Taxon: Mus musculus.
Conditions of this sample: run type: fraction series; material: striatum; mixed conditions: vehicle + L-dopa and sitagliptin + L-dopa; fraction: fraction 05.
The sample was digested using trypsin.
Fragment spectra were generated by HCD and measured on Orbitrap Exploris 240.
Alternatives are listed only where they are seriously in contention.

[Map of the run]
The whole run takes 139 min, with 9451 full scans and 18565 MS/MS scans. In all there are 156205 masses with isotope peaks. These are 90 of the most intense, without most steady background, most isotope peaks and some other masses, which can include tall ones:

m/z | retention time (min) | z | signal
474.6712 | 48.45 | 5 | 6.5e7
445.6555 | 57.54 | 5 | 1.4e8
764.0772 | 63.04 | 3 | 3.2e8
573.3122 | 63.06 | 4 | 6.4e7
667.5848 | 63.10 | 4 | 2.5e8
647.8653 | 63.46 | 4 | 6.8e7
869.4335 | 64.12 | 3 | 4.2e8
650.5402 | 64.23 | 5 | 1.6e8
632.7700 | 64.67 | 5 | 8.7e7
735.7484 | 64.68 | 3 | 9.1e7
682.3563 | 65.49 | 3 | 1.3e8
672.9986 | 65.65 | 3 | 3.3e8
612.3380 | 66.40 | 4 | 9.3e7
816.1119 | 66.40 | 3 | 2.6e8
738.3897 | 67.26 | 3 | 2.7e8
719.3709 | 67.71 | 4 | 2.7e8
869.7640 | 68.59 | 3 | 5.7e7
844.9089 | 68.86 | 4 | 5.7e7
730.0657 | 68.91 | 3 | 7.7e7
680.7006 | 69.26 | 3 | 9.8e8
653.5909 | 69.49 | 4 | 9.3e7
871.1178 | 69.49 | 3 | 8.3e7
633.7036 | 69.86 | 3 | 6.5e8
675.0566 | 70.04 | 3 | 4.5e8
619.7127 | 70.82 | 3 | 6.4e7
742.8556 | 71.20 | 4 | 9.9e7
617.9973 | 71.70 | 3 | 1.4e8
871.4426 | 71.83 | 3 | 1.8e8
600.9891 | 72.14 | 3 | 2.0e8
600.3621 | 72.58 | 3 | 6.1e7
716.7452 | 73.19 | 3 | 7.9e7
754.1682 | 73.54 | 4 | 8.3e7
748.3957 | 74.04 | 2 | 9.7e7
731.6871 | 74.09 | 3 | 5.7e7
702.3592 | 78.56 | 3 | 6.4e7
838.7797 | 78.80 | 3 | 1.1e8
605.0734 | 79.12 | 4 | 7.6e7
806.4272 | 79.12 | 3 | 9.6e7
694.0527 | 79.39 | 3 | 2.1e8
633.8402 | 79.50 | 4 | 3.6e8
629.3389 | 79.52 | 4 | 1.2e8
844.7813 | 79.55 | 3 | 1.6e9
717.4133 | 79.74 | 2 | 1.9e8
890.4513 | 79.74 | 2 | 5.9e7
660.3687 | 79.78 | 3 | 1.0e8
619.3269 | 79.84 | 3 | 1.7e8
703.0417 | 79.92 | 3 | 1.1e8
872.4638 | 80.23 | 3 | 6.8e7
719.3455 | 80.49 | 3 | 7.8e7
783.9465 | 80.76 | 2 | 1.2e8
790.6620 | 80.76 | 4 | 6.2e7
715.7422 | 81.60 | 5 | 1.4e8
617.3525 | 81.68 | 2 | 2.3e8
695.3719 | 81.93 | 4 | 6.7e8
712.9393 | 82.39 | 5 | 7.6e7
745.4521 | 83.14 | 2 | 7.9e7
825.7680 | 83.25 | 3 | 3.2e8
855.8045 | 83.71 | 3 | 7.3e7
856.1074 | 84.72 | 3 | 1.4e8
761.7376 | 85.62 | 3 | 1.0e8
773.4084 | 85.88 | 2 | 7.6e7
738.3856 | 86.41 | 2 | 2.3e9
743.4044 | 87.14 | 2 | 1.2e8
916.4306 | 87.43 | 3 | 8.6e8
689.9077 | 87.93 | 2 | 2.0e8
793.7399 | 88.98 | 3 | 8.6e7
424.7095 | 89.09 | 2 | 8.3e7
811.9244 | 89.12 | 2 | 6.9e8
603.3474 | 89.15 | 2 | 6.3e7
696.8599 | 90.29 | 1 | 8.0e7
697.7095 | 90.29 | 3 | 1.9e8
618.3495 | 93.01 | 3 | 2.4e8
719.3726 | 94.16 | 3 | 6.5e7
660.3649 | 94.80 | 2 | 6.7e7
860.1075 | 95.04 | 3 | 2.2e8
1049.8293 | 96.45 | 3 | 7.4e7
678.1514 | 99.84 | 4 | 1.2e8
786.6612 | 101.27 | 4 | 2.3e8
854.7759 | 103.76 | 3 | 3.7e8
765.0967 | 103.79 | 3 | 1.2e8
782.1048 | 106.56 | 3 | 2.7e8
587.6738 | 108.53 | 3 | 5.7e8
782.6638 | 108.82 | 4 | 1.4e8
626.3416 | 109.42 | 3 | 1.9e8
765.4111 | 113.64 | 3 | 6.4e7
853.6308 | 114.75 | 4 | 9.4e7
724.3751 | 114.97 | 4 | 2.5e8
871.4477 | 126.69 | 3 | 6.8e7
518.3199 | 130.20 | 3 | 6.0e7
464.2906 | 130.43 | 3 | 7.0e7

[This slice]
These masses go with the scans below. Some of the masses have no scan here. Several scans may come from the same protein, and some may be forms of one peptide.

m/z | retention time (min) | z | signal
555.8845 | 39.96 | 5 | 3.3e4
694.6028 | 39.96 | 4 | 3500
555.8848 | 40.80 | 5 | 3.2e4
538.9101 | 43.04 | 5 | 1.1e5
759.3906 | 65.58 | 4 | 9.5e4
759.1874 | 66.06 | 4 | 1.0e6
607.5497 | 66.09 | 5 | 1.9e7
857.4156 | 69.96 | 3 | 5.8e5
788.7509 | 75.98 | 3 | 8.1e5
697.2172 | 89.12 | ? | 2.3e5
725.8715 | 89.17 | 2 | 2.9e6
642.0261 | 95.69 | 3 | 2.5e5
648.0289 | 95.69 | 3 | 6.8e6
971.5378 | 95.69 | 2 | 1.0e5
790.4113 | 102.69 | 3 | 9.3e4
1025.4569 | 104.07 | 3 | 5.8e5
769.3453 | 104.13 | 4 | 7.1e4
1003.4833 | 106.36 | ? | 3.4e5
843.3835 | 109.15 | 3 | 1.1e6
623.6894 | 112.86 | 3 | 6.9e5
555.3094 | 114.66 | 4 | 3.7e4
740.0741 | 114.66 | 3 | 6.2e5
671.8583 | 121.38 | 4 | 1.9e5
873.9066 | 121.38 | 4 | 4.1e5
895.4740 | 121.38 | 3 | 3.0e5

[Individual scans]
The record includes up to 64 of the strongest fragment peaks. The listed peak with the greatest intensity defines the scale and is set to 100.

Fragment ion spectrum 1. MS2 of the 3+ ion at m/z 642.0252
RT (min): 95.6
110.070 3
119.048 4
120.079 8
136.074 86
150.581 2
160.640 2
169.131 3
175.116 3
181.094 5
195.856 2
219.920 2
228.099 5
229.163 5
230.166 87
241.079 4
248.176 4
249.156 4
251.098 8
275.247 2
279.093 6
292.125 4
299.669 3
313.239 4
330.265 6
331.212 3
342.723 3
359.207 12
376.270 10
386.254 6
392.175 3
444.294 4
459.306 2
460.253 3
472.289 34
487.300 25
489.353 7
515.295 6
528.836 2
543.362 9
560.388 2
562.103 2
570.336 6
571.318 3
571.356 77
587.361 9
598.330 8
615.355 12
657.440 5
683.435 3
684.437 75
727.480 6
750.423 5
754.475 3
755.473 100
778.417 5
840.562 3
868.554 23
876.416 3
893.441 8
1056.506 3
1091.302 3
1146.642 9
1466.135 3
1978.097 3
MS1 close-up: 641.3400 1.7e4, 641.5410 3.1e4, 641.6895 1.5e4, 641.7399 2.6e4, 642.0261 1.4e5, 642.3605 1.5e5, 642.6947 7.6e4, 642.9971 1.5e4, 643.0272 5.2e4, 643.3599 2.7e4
Putative peptide: (+229.16)-ELVLALYDYQE(-18.01)K(+229.16)
Estimated confidence: 0.90
Peak annotations: 376.270 -> y1 +K(+229.16), 487.300 -> y2 +E(-18.01), 615.355 -> y3 +Q, 778.417 -> y4 +Y, 893.441 -> y5 +D, 1056.506 -> y6 +Y, 359.207 -> b1 +(+229.16)-E, 472.289 -> b2 +L, 571.356 -> b3 +V, 684.437 -> b4 +L, 755.473 -> b5 +A, 868.554 -> b6 +L, 1146.642 -> b8 +YD, 598.330 -> y3-17, 299.669 -> y3-17(2+), 876.416 -> y5-17, 331.212 -> a1, 444.294 -> a2, 543.362 -> a3, 727.480 -> a5, 840.562 -> a6, 251.098 -> int. YD-28, 279.093 -> int. YD, 292.125 -> int. YQ, 392.175 -> int. LYD, 136.074 -> imm Y, 230.166 -> tag ion

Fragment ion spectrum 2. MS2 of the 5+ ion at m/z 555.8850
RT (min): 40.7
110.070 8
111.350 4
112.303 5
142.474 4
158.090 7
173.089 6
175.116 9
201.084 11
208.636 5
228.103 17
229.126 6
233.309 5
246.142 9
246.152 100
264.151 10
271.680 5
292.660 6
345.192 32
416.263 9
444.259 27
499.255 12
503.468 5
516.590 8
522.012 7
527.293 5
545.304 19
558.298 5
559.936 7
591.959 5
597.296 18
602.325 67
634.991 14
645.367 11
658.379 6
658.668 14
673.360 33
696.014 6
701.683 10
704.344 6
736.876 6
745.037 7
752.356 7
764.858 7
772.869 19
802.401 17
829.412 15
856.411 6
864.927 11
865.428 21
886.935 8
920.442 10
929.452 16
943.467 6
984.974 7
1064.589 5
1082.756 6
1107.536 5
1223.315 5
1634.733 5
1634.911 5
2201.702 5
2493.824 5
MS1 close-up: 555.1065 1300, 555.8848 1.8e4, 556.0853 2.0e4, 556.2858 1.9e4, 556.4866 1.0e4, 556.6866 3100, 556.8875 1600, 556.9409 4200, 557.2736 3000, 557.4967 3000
Putative peptide: (+229.16)-DVTGAEALLERHQEHRTEIDAR
Estimated confidence: 0.99
Peak annotations: 175.116 -> y1 +R, 246.152 -> y2 +A, 704.344 -> y6, 499.255 -> y8(2+) +HR, 516.590 -> y12(3+), 597.296 -> y14(3+) +LE, 634.991 -> y15(3+) +L, 658.668 -> y16(3+) +A, 701.683 -> y17(3+) +E, 345.192 -> b1 +(+229.16)-D, 444.259 -> b2 +V, 545.304 -> b3 +T, 602.325 -> b4 +G, 673.360 -> b5 +A, 802.401 -> b6 +E, 158.090 -> y1-17, 229.126 -> y2-17, 886.935 -> y14-17(2+), 943.467 -> y15-17(2+), 1107.536 -> y19-17(2+), 527.293 -> b3-18, 416.263 -> a2, 645.367 -> a5, 173.089 -> int. AE-28, 201.084 -> int. AE, 110.070 -> imm H

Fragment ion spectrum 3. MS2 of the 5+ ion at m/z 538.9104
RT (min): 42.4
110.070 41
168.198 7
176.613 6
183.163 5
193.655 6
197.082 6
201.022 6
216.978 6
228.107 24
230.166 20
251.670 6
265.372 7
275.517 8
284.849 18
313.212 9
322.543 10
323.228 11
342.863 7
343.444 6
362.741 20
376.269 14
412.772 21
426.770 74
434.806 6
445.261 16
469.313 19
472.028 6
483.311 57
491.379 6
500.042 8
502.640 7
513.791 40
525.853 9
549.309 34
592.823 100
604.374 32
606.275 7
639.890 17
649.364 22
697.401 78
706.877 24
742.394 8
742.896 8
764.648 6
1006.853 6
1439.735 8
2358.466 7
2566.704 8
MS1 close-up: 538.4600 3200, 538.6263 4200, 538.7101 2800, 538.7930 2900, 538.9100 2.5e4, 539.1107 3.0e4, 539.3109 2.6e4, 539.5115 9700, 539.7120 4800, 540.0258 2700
Putative peptide: (+229.16)-K(+229.16)HQLLEADISAHEDRLK(+229.16)
Estimated confidence: 0.99
Peak annotations: 376.269 -> y1 +K(+229.16), 323.228 -> y3(2+) +RL, 445.261 -> y5(2+) +ED, 513.791 -> y6(2+) +H, 342.863 -> y6(3+), 549.309 -> y7(2+) +A, 592.823 -> y8(2+) +S, 649.364 -> y9(2+) +I, 706.877 -> y10(2+) +D, 742.394 -> y11(2+) +A, 362.741 -> b2(2+) +(+229.16)-K(+229.16)H, 426.770 -> b3(2+) +Q, 284.849 -> b3(3+), 483.311 -> b4(2+) +L, 322.543 -> b4(3+), 604.374 -> b6(2+) +LE, 639.890 -> b7(2+) +A, 697.401 -> b8(2+) +D, 110.070 -> imm H, 230.166 -> tag ion, 742.896 -> y11(2+) isotope

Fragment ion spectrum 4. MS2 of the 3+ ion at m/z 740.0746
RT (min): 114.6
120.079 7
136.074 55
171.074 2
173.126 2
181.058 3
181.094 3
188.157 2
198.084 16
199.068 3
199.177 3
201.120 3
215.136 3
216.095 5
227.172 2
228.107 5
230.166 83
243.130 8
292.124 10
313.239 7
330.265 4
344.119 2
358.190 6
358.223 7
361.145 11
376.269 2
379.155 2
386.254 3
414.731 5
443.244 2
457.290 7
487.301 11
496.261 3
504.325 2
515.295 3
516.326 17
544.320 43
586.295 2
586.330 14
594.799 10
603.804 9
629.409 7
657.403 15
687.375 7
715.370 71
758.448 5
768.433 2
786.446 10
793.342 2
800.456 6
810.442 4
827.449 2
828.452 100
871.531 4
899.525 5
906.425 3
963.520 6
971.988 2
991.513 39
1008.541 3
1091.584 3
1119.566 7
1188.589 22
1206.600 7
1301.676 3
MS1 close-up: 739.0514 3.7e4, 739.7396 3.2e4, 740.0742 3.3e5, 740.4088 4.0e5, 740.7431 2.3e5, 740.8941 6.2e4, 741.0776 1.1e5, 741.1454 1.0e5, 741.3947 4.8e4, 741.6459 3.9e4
Putative peptide: (+229.16)-QVEELYQSLLELGE(-18.01)K(+229.16)
Estimated confidence: 0.90
Peak annotations: 376.269 -> y1 +K(+229.16), 487.301 -> y2 +E(-18.01), 544.320 -> y3 +G, 657.403 -> y4 +L, 786.446 -> y5 +E, 899.525 -> y6 +L, 358.223 -> b1 +(+229.16)-Q, 457.290 -> b2 +V, 586.330 -> b3 +E, 715.370 -> b4 +E, 828.452 -> b5 +L, 991.513 -> b6 +Y, 1119.566 -> b7 +Q, 1206.600 -> b8 +S, 768.433 -> y5-18, 810.442 -> b5-18, 1188.589 -> b8-18, 1301.676 -> b9-18, 687.375 -> a4, 800.456 -> a5, 963.520 -> a6, 173.126 -> int. SL-28, 198.084 -> int. QS-18, 199.177 -> int. LL-28, 201.120 -> int. SL, 215.136 -> int. EL-28, 216.095 -> int. QS, 227.172 -> int. LL, 243.130 -> int. EL, 292.124 -> int. YQ, 361.145 -> int. YQS-18, 379.155 -> int. YQS, 443.244 -> int. SLLE, 136.074 -> imm Y, 230.166 -> tag ion

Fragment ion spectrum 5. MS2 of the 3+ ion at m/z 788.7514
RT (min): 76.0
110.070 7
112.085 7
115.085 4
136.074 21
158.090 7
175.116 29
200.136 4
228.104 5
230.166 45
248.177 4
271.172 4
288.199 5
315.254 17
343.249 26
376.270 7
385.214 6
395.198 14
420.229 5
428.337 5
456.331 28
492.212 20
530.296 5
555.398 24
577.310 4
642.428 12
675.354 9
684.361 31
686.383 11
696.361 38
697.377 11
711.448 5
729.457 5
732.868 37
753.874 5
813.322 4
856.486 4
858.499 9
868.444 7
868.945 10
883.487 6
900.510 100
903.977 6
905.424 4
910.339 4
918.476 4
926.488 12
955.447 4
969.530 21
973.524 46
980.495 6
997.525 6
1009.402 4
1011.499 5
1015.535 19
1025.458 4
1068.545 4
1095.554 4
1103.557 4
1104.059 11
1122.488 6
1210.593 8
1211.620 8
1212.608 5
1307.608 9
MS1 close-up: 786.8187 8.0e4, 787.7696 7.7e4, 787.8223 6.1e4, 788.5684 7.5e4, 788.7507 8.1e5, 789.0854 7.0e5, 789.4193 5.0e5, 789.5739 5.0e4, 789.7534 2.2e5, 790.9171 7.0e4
Putative peptide: (+229.16)-LLVSSEDYGRDLTGVQNLR
Estimated confidence: 0.99
Peak annotations: 175.116 -> y1 +R, 288.199 -> y2 +L, 530.296 -> y4 +QN, 686.383 -> y6 +GV, 900.510 -> y8 +LT, 1015.535 -> y9 +D, 696.361 -> y12(2+) +YGR, 753.874 -> y13(2+) +D, 905.424 -> y16(2+) +SSE, 1011.499 -> y18(2+) +LV, 343.249 -> b1 +(+229.16)-L, 456.331 -> b2 +L, 555.398 -> b3 +V, 642.428 -> b4 +S, 729.457 -> b5 +S, 858.499 -> b6 +E, 973.524 -> b7 +D, 675.354 -> b10(2+) +YGR, 732.868 -> b11(2+) +D, 868.444 -> b14(2+) +LTG, 158.090 -> y1-17, 271.172 -> y2-17, 385.214 -> y3-17, 883.487 -> y8-17, 997.525 -> y9-18, 577.310 -> y10-18(2+), 1211.620 -> y11-17, 711.448 -> b5-18, 315.254 -> a1, 428.337 -> a2, 492.212 -> int. DYGR, 112.085 -> imm R-17, 136.074 -> imm Y, 230.166 -> tag ion, 868.945 -> b14(2+) isotope

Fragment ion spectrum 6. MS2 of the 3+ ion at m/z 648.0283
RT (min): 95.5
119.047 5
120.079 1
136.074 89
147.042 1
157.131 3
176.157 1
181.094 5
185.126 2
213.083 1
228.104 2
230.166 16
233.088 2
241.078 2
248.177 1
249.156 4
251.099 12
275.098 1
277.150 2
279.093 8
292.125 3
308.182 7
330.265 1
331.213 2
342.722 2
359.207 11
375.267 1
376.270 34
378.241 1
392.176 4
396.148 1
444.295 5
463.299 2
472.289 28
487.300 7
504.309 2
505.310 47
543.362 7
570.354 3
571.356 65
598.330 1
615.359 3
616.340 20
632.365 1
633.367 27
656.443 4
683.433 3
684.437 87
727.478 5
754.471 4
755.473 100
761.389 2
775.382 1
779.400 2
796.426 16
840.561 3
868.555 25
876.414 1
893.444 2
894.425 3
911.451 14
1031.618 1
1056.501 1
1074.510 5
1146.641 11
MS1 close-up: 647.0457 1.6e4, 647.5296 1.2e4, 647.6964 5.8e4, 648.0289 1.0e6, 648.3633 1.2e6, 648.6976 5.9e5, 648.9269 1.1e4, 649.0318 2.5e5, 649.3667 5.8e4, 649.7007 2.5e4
Compared with scan 1, this peptide measures about 18.01 Da heavier. Recurring here: that scan's b1, b2, b3, b4, b5, b6, b8 and y1. Shifted by that mass: that scan's y2 to 505.310, y3 to 633.367, y4 to 796.426, y5 to 911.451, y6 to 1074.510.
Putative peptide: (+229.16)-ELVLALYDYQEK(+229.16)
Estimated confidence: 0.99
Peak annotations: 376.270 -> y1 +K(+229.16), 505.310 -> y2 +E, 633.367 -> y3 +Q, 796.426 -> y4 +Y, 911.451 -> y5 +D, 1074.510 -> y6 +Y, 359.207 -> b1 +(+229.16)-E, 472.289 -> b2 +L, 571.356 -> b3 +V, 684.437 -> b4 +L, 755.473 -> b5 +A, 868.555 -> b6 +L, 1031.618 -> b7 +Y, 1146.641 -> b8 +D, 487.300 -> y2-18, 615.359 -> y3-18, 616.340 -> y3-17, 308.182 -> y3-18(2+), 779.400 -> y4-17, 893.444 -> y5-18, 894.425 -> y5-17, 1056.501 -> y6-18, 331.213 -> a1, 444.295 -> a2, 543.362 -> a3, 656.443 -> a4, 727.478 -> a5, 840.561 -> a6, 157.131 -> int. LA-28, 185.126 -> int. LA, 249.156 -> int. LY-28, 251.099 -> int. YD-28, 277.150 -> int. LY, 279.093 -> int. YD, 292.125 -> int. YQ, 392.176 -> int. LYD, 136.074 -> imm Y, 230.166 -> tag ion

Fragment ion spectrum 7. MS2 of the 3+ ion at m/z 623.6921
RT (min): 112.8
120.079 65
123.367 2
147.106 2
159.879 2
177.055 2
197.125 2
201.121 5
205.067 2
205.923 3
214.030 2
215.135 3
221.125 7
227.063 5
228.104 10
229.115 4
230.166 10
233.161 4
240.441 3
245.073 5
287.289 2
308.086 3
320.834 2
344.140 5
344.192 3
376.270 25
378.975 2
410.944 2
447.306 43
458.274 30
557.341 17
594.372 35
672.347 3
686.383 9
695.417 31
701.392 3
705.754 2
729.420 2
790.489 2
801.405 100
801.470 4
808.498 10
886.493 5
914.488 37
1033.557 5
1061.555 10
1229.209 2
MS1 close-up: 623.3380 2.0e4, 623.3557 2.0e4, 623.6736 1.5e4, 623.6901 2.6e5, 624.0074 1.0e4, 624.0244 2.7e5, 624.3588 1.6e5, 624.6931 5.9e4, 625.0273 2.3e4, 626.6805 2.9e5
Putative peptide: (+229.16)-K(+100.02)VEDLFLTFAK(+229.16)
Estimated confidence: 0.90
Peak annotations: 376.270 -> y1 +K(+229.16), 447.306 -> y2 +A, 594.372 -> y3 +F, 695.417 -> y4 +T, 808.498 -> y5 +L, 458.274 -> b1 +(+229.16)-K(+100.02), 557.341 -> b2 +V, 686.383 -> b3 +E, 801.405 -> b4 +D, 914.488 -> b5 +L, 1061.555 -> b6 +F, 790.489 -> y5-18, 886.493 -> a5, 1033.557 -> a6, 197.125 -> int. LT-18, 201.121 -> int. VE-28, 215.135 -> int. LT, 227.063 -> int. ED-18, 229.115 -> int. VE, 245.073 -> int. ED, 344.140 -> int. VED, 120.079 -> imm F, 230.166 -> tag ion

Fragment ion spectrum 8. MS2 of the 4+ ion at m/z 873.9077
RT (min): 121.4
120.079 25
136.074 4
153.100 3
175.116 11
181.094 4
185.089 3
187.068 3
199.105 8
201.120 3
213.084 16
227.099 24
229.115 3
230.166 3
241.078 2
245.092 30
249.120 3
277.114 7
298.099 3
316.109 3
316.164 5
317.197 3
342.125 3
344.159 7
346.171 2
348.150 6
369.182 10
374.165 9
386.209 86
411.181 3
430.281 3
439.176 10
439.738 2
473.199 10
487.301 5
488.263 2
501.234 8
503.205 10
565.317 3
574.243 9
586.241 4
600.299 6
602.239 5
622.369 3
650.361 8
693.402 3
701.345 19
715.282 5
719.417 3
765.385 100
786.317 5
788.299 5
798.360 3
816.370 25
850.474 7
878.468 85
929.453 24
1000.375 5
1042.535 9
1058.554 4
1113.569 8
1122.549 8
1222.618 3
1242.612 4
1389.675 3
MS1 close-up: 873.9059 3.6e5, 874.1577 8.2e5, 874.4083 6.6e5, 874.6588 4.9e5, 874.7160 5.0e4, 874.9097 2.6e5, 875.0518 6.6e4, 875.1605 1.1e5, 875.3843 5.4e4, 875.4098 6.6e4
Putative peptide: (+229.16)-SLGYDLPM(+15.99)VEEGEPDPEFEAILDTVDPNR
Estimated confidence: 0.99
Peak annotations: 175.116 -> y1 +R, 386.209 -> y3 +PN, 501.234 -> y4 +D, 600.299 -> y5 +V, 701.345 -> y6 +T, 816.370 -> y7 +D, 929.453 -> y8 +L, 1042.535 -> y9 +I, 1113.569 -> y10 +A, 1242.612 -> y11 +E, 1389.675 -> y12 +F, 317.197 -> b1 +(+229.16)-S, 430.281 -> b2 +L, 487.301 -> b3 +G, 650.361 -> b4 +Y, 765.385 -> b5 +D, 878.468 -> b6 +L, 1122.549 -> b8 +PM(+15.99), 369.182 -> y3-17, 798.360 -> y7-18, 1058.554 -> b8-64, 622.369 -> a4, 850.474 -> a6, 185.089 -> int. PD-28, 187.068 -> int. EG, 199.105 -> int. EP-28, 201.120 -> int. TV, 213.084 -> int. PD, 227.099 -> int. EP, 229.115 -> int. DL, 245.092 -> int. PM(+15.99), 249.120 -> int. EF-28, 277.114 -> int. EF, 298.099 -> int. EEG-18, 316.109 -> int. EEG, 342.125 -> int. EPD, 344.159 -> int. PM(+15.99)V, 348.150 -> int. FEA, 374.165 -> int. PEF, 439.176 -> int. EPDP, 473.199 -> int. DLPM(+15.99), 503.205 -> int. PEFE, 574.243 -> int. PEFEA, 586.241 -> int. PDPEF, 602.239 -> int. PM(+15.99)VEE, 715.282 -> int. PDPEFE, 120.079 -> imm F, 136.074 -> imm Y, 230.166 -> tag ion

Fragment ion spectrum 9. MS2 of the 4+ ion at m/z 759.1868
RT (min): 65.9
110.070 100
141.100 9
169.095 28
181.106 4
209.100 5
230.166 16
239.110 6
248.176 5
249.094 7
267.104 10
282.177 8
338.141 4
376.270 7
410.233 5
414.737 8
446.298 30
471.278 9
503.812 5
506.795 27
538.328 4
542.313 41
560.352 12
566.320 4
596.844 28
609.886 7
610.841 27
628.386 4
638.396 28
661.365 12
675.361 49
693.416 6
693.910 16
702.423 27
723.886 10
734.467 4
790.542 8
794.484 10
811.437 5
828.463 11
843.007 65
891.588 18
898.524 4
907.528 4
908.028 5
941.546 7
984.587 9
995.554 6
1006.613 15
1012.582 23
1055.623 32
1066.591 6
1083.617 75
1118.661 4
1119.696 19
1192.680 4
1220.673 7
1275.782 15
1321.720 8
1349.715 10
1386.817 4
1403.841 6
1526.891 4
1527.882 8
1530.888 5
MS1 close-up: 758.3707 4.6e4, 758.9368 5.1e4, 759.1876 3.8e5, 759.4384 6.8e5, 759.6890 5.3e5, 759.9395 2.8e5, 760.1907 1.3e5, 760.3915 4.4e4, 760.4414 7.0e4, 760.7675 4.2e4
Putative peptide: (+229.16)-RLEAELAAHEPAIQGVLDTGK(+229.16)K(+229.16)
Estimated confidence: 0.99
Peak annotations: 376.270 -> y1 +K(+229.16), 790.542 -> y3 +GK(+229.16), 891.588 -> y4 +T, 446.298 -> y4(2+), 1006.613 -> y5 +D, 503.812 -> y5(2+), 1119.696 -> y6 +L, 560.352 -> y6(2+), 609.886 -> y7(2+) +V, 1275.782 -> y8 +G, 638.396 -> y8(2+), 1403.841 -> y9 +Q, 702.423 -> y9(2+), 794.484 -> y11(2+) +AI, 843.007 -> y12(2+) +P, 907.528 -> y13(2+) +E, 628.386 -> b3 +(+229.16)-RLE, 828.463 -> b5 +AE, 414.737 -> b5(2+), 941.546 -> b6 +L, 471.278 -> b6(2+), 1012.582 -> b7 +A, 506.795 -> b7(2+), 1083.617 -> b8 +A, 542.313 -> b8(2+), 1220.673 -> b9 +H, 610.841 -> b9(2+), 1349.715 -> b10 +E, 675.361 -> b10(2+), 723.886 -> b11(2+) +P, 1386.817 -> y9-17, 693.416 -> y9-18(2+), 693.910 -> y9-17(2+), 898.524 -> y13-18(2+), 811.437 -> b5-17, 995.554 -> b7-17, 1066.591 -> b8-17, 984.587 -> a7, 1055.623 -> a8, 1192.680 -> a9, 1321.720 -> a10, 141.100 -> int. PA-28, 169.095 -> int. PA, 181.106 -> int. AH-28, 209.100 -> int. AH, 239.110 -> int. HE-28, 249.094 -> int. HE-18, 267.104 -> int. HE, 282.177 -> int. PAI, 338.141 -> int. AHE, 410.233 -> int. PAIQ, 566.320 -> int. PAIQGV, 110.070 -> imm H, 230.166 -> tag ion, 908.028 -> y13(2+) isotope

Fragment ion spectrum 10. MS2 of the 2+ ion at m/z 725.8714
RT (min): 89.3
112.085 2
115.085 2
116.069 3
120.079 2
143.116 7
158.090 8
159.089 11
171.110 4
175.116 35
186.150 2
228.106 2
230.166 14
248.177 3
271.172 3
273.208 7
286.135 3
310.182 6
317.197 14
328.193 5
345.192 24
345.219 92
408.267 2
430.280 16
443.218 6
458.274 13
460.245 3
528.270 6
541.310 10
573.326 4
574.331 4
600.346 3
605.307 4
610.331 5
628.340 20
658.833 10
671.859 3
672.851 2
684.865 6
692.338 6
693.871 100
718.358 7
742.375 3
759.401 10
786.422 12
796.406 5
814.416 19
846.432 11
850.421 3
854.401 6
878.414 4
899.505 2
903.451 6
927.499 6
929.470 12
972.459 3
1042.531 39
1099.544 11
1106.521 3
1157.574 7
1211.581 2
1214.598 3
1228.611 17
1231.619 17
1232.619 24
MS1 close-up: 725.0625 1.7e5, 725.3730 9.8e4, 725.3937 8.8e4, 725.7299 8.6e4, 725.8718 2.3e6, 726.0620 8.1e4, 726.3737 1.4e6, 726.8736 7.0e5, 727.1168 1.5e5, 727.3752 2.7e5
Putative peptide: (+229.16)-DLM(+15.99)SWIN(+0.98)GIR
Estimated confidence: 0.99
Peak annotations: 175.116 -> y1 +R, 345.219 -> y3 +GI, 460.245 -> y4 +N(+0.98), 573.326 -> y5 +I, 759.401 -> y6 +W, 846.432 -> y7 +S, 345.192 -> b1 +(+229.16)-D, 458.274 -> b2 +L, 605.307 -> b3 +M(+15.99), 692.338 -> b4 +S, 878.414 -> b5 +W, 1106.521 -> b7 +IN(+0.98), 158.090 -> y1-17, 271.172 -> y2-17, 328.193 -> y3-17, 443.218 -> y4-17, 742.375 -> y6-17, 929.470 -> y8-64, 541.310 -> b3-64, 628.340 -> b4-64, 814.416 -> b5-64, 927.499 -> b6-64, 1042.531 -> b7-64, 1099.544 -> b8-64, 317.197 -> a1, 430.280 -> a2, 850.421 -> a5, 693.871 -> precursor-64(2+), 286.135 -> int. IN(+0.98)G, 112.085 -> imm R-17, 159.089 -> imm W, 230.166 -> tag ion

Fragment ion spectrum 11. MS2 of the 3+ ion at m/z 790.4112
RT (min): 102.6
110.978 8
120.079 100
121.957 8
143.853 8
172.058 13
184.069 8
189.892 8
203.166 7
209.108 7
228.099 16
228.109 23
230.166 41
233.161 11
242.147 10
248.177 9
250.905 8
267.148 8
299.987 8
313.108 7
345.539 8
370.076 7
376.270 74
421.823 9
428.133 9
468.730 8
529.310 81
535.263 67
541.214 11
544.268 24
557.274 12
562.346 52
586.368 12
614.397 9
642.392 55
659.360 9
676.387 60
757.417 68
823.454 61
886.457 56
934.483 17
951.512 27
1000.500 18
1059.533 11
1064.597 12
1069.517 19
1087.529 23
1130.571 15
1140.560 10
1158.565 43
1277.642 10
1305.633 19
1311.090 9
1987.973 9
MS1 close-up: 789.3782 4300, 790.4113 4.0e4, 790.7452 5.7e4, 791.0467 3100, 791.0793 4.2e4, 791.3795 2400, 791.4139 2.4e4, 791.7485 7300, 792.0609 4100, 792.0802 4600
Putative peptide: (+229.16)-AK(+100.02)LDENSAFLQFNWK(+229.16)
Estimated confidence: 0.90
Peak annotations: 376.270 -> y1 +K(+229.16), 562.346 -> y2 +W, 676.387 -> y3 +N, 823.454 -> y4 +F, 951.512 -> y5 +Q, 1064.597 -> y6 +L, 529.310 -> b2 +(+229.16)-AK(+100.02), 642.392 -> b3 +L, 757.417 -> b4 +D, 886.457 -> b5 +E, 1000.500 -> b6 +N, 1087.529 -> b7 +S, 544.268 -> b7(2+), 1158.565 -> b8 +A, 1305.633 -> b9 +F, 659.360 -> y3-17, 934.483 -> y5-17, 1069.517 -> b7-18, 535.263 -> b7-18(2+), 1140.560 -> b8-18, 614.397 -> a3, 1059.533 -> a7, 1130.571 -> a8, 1277.642 -> a9, 242.147 -> int. LQ, 120.079 -> imm F, 230.166 -> tag ion

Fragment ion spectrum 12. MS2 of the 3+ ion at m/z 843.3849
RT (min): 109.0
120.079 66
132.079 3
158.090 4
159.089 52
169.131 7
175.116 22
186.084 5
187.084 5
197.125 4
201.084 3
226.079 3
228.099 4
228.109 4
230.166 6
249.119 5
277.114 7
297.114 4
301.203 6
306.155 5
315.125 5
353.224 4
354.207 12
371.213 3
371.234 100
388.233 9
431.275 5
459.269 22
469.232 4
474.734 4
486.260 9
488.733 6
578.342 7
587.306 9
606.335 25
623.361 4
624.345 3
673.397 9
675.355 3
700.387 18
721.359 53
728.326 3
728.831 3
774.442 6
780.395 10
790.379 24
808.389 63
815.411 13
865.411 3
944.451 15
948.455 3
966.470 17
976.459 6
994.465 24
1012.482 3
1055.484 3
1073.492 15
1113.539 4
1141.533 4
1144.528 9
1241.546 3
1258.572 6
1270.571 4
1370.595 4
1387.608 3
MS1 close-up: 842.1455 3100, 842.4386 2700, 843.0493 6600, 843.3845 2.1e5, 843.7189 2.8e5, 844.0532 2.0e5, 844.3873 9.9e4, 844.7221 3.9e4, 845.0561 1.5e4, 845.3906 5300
Putative peptide: (+229.16)-ASAFN(+0.98)SWFENAEEDLTDPVR
Estimated confidence: 0.99
Peak annotations: 175.116 -> y1 +R, 371.234 -> y3 +PV, 486.260 -> y4 +D, 587.306 -> y5 +T, 700.387 -> y6 +L, 815.411 -> y7 +D, 944.451 -> y8 +E, 1073.492 -> y9 +E, 1144.528 -> y10 +A, 1258.572 -> y11 +N, 1387.608 -> y12 +E, 301.203 -> b1 +(+229.16)-A, 388.233 -> b2 +S, 459.269 -> b3 +A, 606.335 -> b4 +F, 721.359 -> b5 +N(+0.98), 808.389 -> b6 +S, 994.465 -> b7 +W, 1141.533 -> b8 +F, 1270.571 -> b9 +E, 158.090 -> y1-17, 353.224 -> y3-18, 354.207 -> y3-17, 469.232 -> y4-17, 1055.484 -> y9-18, 1241.546 -> y11-17, 1370.595 -> y12-17, 790.379 -> b6-18, 976.459 -> b7-18, 431.275 -> a3, 578.342 -> a4, 780.395 -> a6, 966.470 -> a7, 1113.539 -> a8, 169.131 -> int. PV-28, 186.084 -> int. NA, 197.125 -> int. PV, 201.084 -> int. AE, 249.119 -> int. FE-28, 277.114 -> int. FE, 297.114 -> int. ENA-18, 315.125 -> int. ENA, 120.079 -> imm F, 159.089 -> imm W, 230.166 -> tag ion

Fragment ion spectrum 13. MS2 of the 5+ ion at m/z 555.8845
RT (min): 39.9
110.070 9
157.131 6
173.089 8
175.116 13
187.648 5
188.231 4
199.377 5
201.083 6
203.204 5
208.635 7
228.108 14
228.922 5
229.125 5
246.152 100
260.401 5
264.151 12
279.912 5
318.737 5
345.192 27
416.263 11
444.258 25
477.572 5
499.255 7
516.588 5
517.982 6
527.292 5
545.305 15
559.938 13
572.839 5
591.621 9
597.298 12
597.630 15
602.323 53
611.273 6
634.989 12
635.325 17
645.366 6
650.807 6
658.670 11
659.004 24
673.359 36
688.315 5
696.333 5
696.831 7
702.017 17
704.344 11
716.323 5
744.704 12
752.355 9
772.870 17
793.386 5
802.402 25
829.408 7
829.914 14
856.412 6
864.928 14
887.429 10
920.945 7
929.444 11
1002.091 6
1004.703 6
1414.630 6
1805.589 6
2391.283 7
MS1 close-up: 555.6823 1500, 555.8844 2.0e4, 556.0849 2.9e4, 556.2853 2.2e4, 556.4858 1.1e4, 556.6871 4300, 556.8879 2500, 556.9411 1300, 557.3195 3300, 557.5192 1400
The same precursor as scan 2. Shared peaks include that scan's y1, y2, y6, y8(2+), y12(3+), y14(3+), y15(3+) and y16(3+).
Putative peptide: (+229.16)-DVTGAEALLERHQEHRTEIDAR
Estimated confidence: 0.99
Peak annotations: 175.116 -> y1 +R, 246.152 -> y2 +A, 704.344 -> y6, 499.255 -> y8(2+) +HR, 696.333 -> y11(2+) +HQE, 516.588 -> y12(3+) +R, 597.298 -> y14(3+) +LE, 634.989 -> y15(3+) +L, 658.670 -> y16(3+) +A, 345.192 -> b1 +(+229.16)-D, 444.258 -> b2 +V, 545.305 -> b3 +T, 602.323 -> b4 +G, 673.359 -> b5 +A, 802.402 -> b6 +E, 229.125 -> y2-17, 527.292 -> b3-18, 416.263 -> a2, 645.366 -> a5, 173.089 -> int. AE-28, 201.083 -> int. AE, 110.070 -> imm H, 597.630 -> y14(3+) isotope, 635.325 -> y15(3+) isotope, 659.004 -> y16(3+) isotope, 696.831 -> y11(2+) isotope

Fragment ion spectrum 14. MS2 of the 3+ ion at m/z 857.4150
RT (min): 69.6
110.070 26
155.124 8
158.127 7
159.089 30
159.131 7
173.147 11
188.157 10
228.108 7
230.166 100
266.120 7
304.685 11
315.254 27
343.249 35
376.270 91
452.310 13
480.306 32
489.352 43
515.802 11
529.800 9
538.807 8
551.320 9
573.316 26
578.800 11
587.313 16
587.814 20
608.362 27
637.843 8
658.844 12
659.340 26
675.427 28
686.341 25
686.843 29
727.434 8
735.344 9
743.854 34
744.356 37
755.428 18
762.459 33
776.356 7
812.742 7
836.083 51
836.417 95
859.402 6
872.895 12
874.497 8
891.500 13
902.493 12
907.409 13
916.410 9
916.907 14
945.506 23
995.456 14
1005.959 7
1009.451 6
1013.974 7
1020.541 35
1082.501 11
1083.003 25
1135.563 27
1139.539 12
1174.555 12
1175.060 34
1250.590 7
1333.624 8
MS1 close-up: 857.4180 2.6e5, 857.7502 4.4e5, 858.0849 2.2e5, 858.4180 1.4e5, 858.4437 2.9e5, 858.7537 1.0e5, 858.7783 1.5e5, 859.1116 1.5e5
Putative peptide: (+229.16)-LHQFFRDM(+15.99)DDEESWIK(+229.16)
Estimated confidence: 0.99
Peak annotations: 376.270 -> y1 +K(+229.16), 489.352 -> y2 +I, 675.427 -> y3 +W, 762.459 -> y4 +S, 891.500 -> y5 +E, 1020.541 -> y6 +E, 1135.563 -> y7 +D, 1250.590 -> y8 +D, 343.249 -> b1 +(+229.16)-L, 480.306 -> b2 +H, 608.362 -> b3 +Q, 304.685 -> b3(2+), 755.428 -> b4 +F, 902.493 -> b5 +F, 529.800 -> b6(2+) +R, 587.313 -> b7(2+) +D, 1333.624 -> y9-64, 578.800 -> b7-17(2+), 315.254 -> a1, 452.310 -> a2, 727.434 -> a4, 874.497 -> a5, 836.083 -> precursor-64(3+), 266.120 -> int. HQ, 110.070 -> imm H, 159.089 -> imm W, 230.166 -> tag ion, 587.814 -> b7(2+) isotope, 836.417 -> precursor-64(3+) isotope

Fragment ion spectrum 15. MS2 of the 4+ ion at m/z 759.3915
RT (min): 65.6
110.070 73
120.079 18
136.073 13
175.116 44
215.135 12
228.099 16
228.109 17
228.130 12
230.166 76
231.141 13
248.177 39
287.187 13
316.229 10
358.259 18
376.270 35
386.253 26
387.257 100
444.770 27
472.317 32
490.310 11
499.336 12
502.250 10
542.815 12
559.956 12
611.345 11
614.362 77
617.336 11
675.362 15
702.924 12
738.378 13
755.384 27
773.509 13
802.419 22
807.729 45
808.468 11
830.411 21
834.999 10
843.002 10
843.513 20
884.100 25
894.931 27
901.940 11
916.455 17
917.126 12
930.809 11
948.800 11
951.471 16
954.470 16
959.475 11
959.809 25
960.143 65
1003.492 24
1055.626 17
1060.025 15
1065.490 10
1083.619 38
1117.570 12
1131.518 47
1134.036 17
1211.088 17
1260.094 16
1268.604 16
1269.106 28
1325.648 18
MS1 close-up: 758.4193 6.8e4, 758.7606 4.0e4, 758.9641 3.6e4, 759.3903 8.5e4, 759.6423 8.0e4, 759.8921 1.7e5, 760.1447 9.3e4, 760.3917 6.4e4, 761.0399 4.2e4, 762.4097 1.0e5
Putative peptide: (+229.16)-GVIDMGNSLIERGAC(+57.02)AGSEDAVK(+229.16)AR
Estimated confidence: 0.90
Peak annotations: 175.116 -> y1 +R, 773.509 -> y5, 387.257 -> y5(2+), 444.770 -> y6(2+) +D, 1211.088 -> y21(2+), 807.729 -> y21(3+), 1268.604 -> y22(2+) +D, 287.187 -> b1 +(+229.16)-G, 386.253 -> b2 +V, 499.336 -> b3 +I, 614.362 -> b4 +D, 802.419 -> b6 +MG, 916.455 -> b7 +N, 1003.492 -> b8 +S, 901.940 -> b15(2+), 1131.518 -> b20(2+), 830.411 -> y14-17(2+), 894.931 -> y15-17(2+), 951.471 -> y16-17(2+), 1260.094 -> y22-17(2+), 1065.490 -> b19-17(2+), 358.259 -> a2, 230.166 -> tag ion, 1269.106 -> y22(2+) isotope

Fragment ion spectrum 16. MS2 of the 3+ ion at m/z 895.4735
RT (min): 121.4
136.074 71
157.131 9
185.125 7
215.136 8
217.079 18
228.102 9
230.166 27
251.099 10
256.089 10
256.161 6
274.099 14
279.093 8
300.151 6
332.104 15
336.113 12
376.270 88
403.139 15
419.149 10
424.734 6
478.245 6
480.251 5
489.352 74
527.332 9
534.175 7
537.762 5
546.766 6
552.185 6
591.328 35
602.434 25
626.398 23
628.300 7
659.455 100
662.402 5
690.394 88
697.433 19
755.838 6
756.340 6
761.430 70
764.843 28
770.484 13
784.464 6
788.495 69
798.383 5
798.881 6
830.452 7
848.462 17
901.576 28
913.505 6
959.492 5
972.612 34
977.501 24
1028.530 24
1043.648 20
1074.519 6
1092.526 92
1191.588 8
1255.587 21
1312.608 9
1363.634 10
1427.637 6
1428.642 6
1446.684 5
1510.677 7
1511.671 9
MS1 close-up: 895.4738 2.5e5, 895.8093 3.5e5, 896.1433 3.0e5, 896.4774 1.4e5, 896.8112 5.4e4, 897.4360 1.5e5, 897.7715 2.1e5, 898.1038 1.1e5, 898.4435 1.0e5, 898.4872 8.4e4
Putative peptide: (+229.16)-M(+15.99)TLVASEDYGDTLAAIQ(+0.98)GLLK(+229.16)
Estimated confidence: 0.99
Peak annotations: 376.270 -> y1 +K(+229.16), 489.352 -> y2 +L, 602.434 -> y3 +L, 659.455 -> y4 +G, 788.495 -> y5 +Q(+0.98), 901.576 -> y6 +I, 972.612 -> y7 +A, 1043.648 -> y8 +A, 478.245 -> b2 +(+229.16)-M(+15.99)T, 591.328 -> b3 +L, 690.394 -> b4 +V, 761.430 -> b5 +A, 848.462 -> b6 +S, 977.501 -> b7 +E, 1092.526 -> b8 +D, 1255.587 -> b9 +Y, 1312.608 -> b10 +G, 1427.637 -> b11 +D, 527.332 -> b3-64, 626.398 -> b4-64, 697.433 -> b5-64, 784.464 -> b6-64, 830.452 -> b6-18, 913.505 -> b7-64, 959.492 -> b7-18, 1028.530 -> b8-64, 1074.519 -> b8-18, 1191.588 -> b9-64, 1363.634 -> b11-64, 1510.677 -> b12-18, 662.402 -> a4, 157.131 -> int. LA-28, 185.125 -> int. LA, 215.136 -> int. TL, 217.079 -> int. SE, 251.099 -> int. DY-28, 256.089 -> int. GDT-18, 256.161 -> int. LAA, 274.099 -> int. GDT, 279.093 -> int. DY, 300.151 -> int. IQ(+0.98)G, 332.104 -> int. SED, 336.113 -> int. DYG, 403.139 -> int. ASED, 136.074 -> imm Y, 230.166 -> tag ion, 1428.642 -> b11 isotope, 1511.671 -> b12-18 isotope

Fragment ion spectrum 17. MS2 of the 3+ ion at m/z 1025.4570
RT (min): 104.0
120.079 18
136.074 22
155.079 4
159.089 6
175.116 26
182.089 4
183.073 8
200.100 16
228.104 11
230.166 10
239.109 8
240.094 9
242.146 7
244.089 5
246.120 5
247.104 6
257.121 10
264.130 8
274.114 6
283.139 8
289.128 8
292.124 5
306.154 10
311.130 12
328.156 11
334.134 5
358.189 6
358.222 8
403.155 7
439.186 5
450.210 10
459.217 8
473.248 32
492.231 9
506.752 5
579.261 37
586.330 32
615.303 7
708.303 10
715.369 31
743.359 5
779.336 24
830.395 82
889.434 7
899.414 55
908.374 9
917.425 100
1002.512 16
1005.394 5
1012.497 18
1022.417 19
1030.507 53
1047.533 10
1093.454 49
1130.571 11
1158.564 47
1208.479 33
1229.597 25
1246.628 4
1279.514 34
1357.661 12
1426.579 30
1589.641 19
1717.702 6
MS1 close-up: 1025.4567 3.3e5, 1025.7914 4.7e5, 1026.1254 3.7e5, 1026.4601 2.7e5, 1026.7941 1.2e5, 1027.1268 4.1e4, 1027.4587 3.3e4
Putative peptide: (+229.16)-QDLEDSLQAQQYFADANEAESWMR
Estimated confidence: 0.99
Peak annotations: 175.116 -> y1 +R, 306.154 -> y2 +M, 492.231 -> y3 +W, 579.261 -> y4 +S, 708.303 -> y5 +E, 779.336 -> y6 +A, 908.374 -> y7 +E, 1022.417 -> y8 +N, 1093.454 -> y9 +A, 1208.479 -> y10 +D, 1279.514 -> y11 +A, 1426.579 -> y12 +F, 1589.641 -> y13 +Y, 1717.702 -> y14 +Q, 358.222 -> b1 +(+229.16)-Q, 473.248 -> b2 +D, 586.330 -> b3 +L, 715.369 -> b4 +E, 830.395 -> b5 +D, 917.425 -> b6 +S, 1030.507 -> b7 +L, 1158.564 -> b8 +Q, 1229.597 -> b9 +A, 1357.661 -> b10 +Q, 289.128 -> y2-17, 1005.394 -> y8-17, 899.414 -> b6-18, 1012.497 -> b7-18, 889.434 -> a6, 1002.512 -> a7, 1130.571 -> a8, 200.100 -> int. QA, 242.146 -> int. LQ, 244.089 -> int. NE, 246.120 -> int. SW-28, 257.121 -> int. QQ, 264.130 -> int. QY-28, 274.114 -> int. SW, 292.124 -> int. QY, 328.156 -> int. QAQ, 334.134 -> int. FAD, 403.155 -> int. ESW, 439.186 -> int. QYF, 120.079 -> imm F, 136.074 -> imm Y, 159.089 -> imm W, 230.166 -> tag ion

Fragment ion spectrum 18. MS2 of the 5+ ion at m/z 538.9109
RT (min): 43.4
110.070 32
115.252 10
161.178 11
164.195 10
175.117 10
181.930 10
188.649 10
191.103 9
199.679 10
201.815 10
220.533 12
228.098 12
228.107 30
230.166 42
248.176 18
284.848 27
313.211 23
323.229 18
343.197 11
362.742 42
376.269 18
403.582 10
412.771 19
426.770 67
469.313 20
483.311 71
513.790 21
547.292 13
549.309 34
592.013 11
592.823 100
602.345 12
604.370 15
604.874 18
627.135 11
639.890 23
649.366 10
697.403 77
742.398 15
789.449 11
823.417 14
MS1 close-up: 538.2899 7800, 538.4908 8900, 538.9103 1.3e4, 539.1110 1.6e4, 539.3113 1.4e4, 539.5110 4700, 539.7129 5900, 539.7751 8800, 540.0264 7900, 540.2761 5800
Same precursor as scan 3. Shared peaks include that scan's b8(2+), y1, y3(2+), y6(2+), y7(2+), y8(2+), y9(2+) and y11(2+).
Putative peptide: (+229.16)-K(+229.16)HQLLEADISAHEDRLK(+229.16)
Estimated confidence: 0.99
Peak annotations: 376.269 -> y1 +K(+229.16), 323.229 -> y3(2+) +RL, 513.790 -> y6(2+) +HED, 549.309 -> y7(2+) +A, 592.823 -> y8(2+) +S, 649.366 -> y9(2+) +I, 742.398 -> y11(2+) +AD, 362.742 -> b2(2+) +(+229.16)-K(+229.16)H, 426.770 -> b3(2+) +Q, 284.848 -> b3(3+), 483.311 -> b4(2+) +L, 604.370 -> b6(2+) +LE, 639.890 -> b7(2+) +A, 697.403 -> b8(2+) +D, 110.070 -> imm H, 230.166 -> tag ion, 604.874 -> b6(2+) isotope

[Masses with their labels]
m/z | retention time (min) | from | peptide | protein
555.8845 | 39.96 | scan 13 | (+229.16)-DVTGAEALLERHQEHRTEIDAR | Sptan1
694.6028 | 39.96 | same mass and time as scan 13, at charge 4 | (+229.16)-DVTGAEALLERHQEHRTEIDAR | Sptan1
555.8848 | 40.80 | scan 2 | (+229.16)-DVTGAEALLERHQEHRTEIDAR | Sptan1
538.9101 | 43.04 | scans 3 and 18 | (+229.16)-K(+229.16)HQLLEADISAHEDRLK(+229.16) | Sptan1
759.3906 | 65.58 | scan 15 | (+229.16)-GVIDMGNSLIERGAC(+57.02)AGSEDAVK(+229.16)AR | Sptan1
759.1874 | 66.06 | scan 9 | (+229.16)-RLEAELAAHEPAIQGVLDTGK(+229.16)K(+229.16) | Sptan1
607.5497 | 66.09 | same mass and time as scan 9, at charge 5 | (+229.16)-RLEAELAAHEPAIQGVLDTGK(+229.16)K(+229.16) | Sptan1
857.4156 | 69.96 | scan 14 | (+229.16)-LHQFFRDM(+15.99)DDEESWIK(+229.16) | Sptan1
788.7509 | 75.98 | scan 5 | (+229.16)-LLVSSEDYGRDLTGVQNLR | Sptan1
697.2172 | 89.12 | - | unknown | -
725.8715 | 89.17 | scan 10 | (+229.16)-DLM(+15.99)SWIN(+0.98)GIR | Sptan1
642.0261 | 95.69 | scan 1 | (+229.16)-ELVLALYDYQE(-18.01)K(+229.16) | Sptan1
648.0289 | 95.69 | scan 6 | (+229.16)-ELVLALYDYQEK(+229.16) | Sptan1
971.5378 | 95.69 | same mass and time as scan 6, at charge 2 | (+229.16)-ELVLALYDYQEK(+229.16) | Sptan1
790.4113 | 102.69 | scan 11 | (+229.16)-AK(+100.02)LDENSAFLQFNWK(+229.16) | Sptan1
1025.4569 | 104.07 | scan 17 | (+229.16)-QDLEDSLQAQQYFADANEAESWMR | Sptan1
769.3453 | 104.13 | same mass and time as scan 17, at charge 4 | (+229.16)-QDLEDSLQAQQYFADANEAESWMR | Sptan1
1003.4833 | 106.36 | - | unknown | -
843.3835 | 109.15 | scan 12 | (+229.16)-ASAFN(+0.98)SWFENAEEDLTDPVR | Sptan1
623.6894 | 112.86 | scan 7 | (+229.16)-K(+100.02)VEDLFLTFAK(+229.16) | Sptan1
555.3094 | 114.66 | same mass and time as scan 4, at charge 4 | (+229.16)-QVEELYQSLLELGE(-18.01)K(+229.16) | Sptan1
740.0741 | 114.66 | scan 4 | (+229.16)-QVEELYQSLLELGE(-18.01)K(+229.16) | Sptan1
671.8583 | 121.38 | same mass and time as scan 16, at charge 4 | (+229.16)-M(+15.99)TLVASEDYGDTLAAIQ(+0.98)GLLK(+229.16) | Sptan1
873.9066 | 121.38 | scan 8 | (+229.16)-SLGYDLPM(+15.99)VEEGEPDPEFEAILDTVDPNR | Sptan1
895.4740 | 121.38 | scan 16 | (+229.16)-M(+15.99)TLVASEDYGDTLAAIQ(+0.98)GLLK(+229.16) | Sptan1

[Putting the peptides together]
- Scans 1, 2, 3, 4, 5, 6, 7, 8, 9, 10, 11, 12, 13, 14, 15, 16, 17 and 18: 15 peptides of Spectrin alpha chain, non-erythrocytic 1 (Sptan1, P16546). These scans cover residues 884-907, 970-981, 1068-1082, 1350-1359, 1370-1391, 1608-1632, 1699-1715, 1766-1781, 1785-1803, 1808-1829, 1890-1910, 1970-1984, 2088-2098, 2100-2119 and 2354-2382 of its 2472 residues.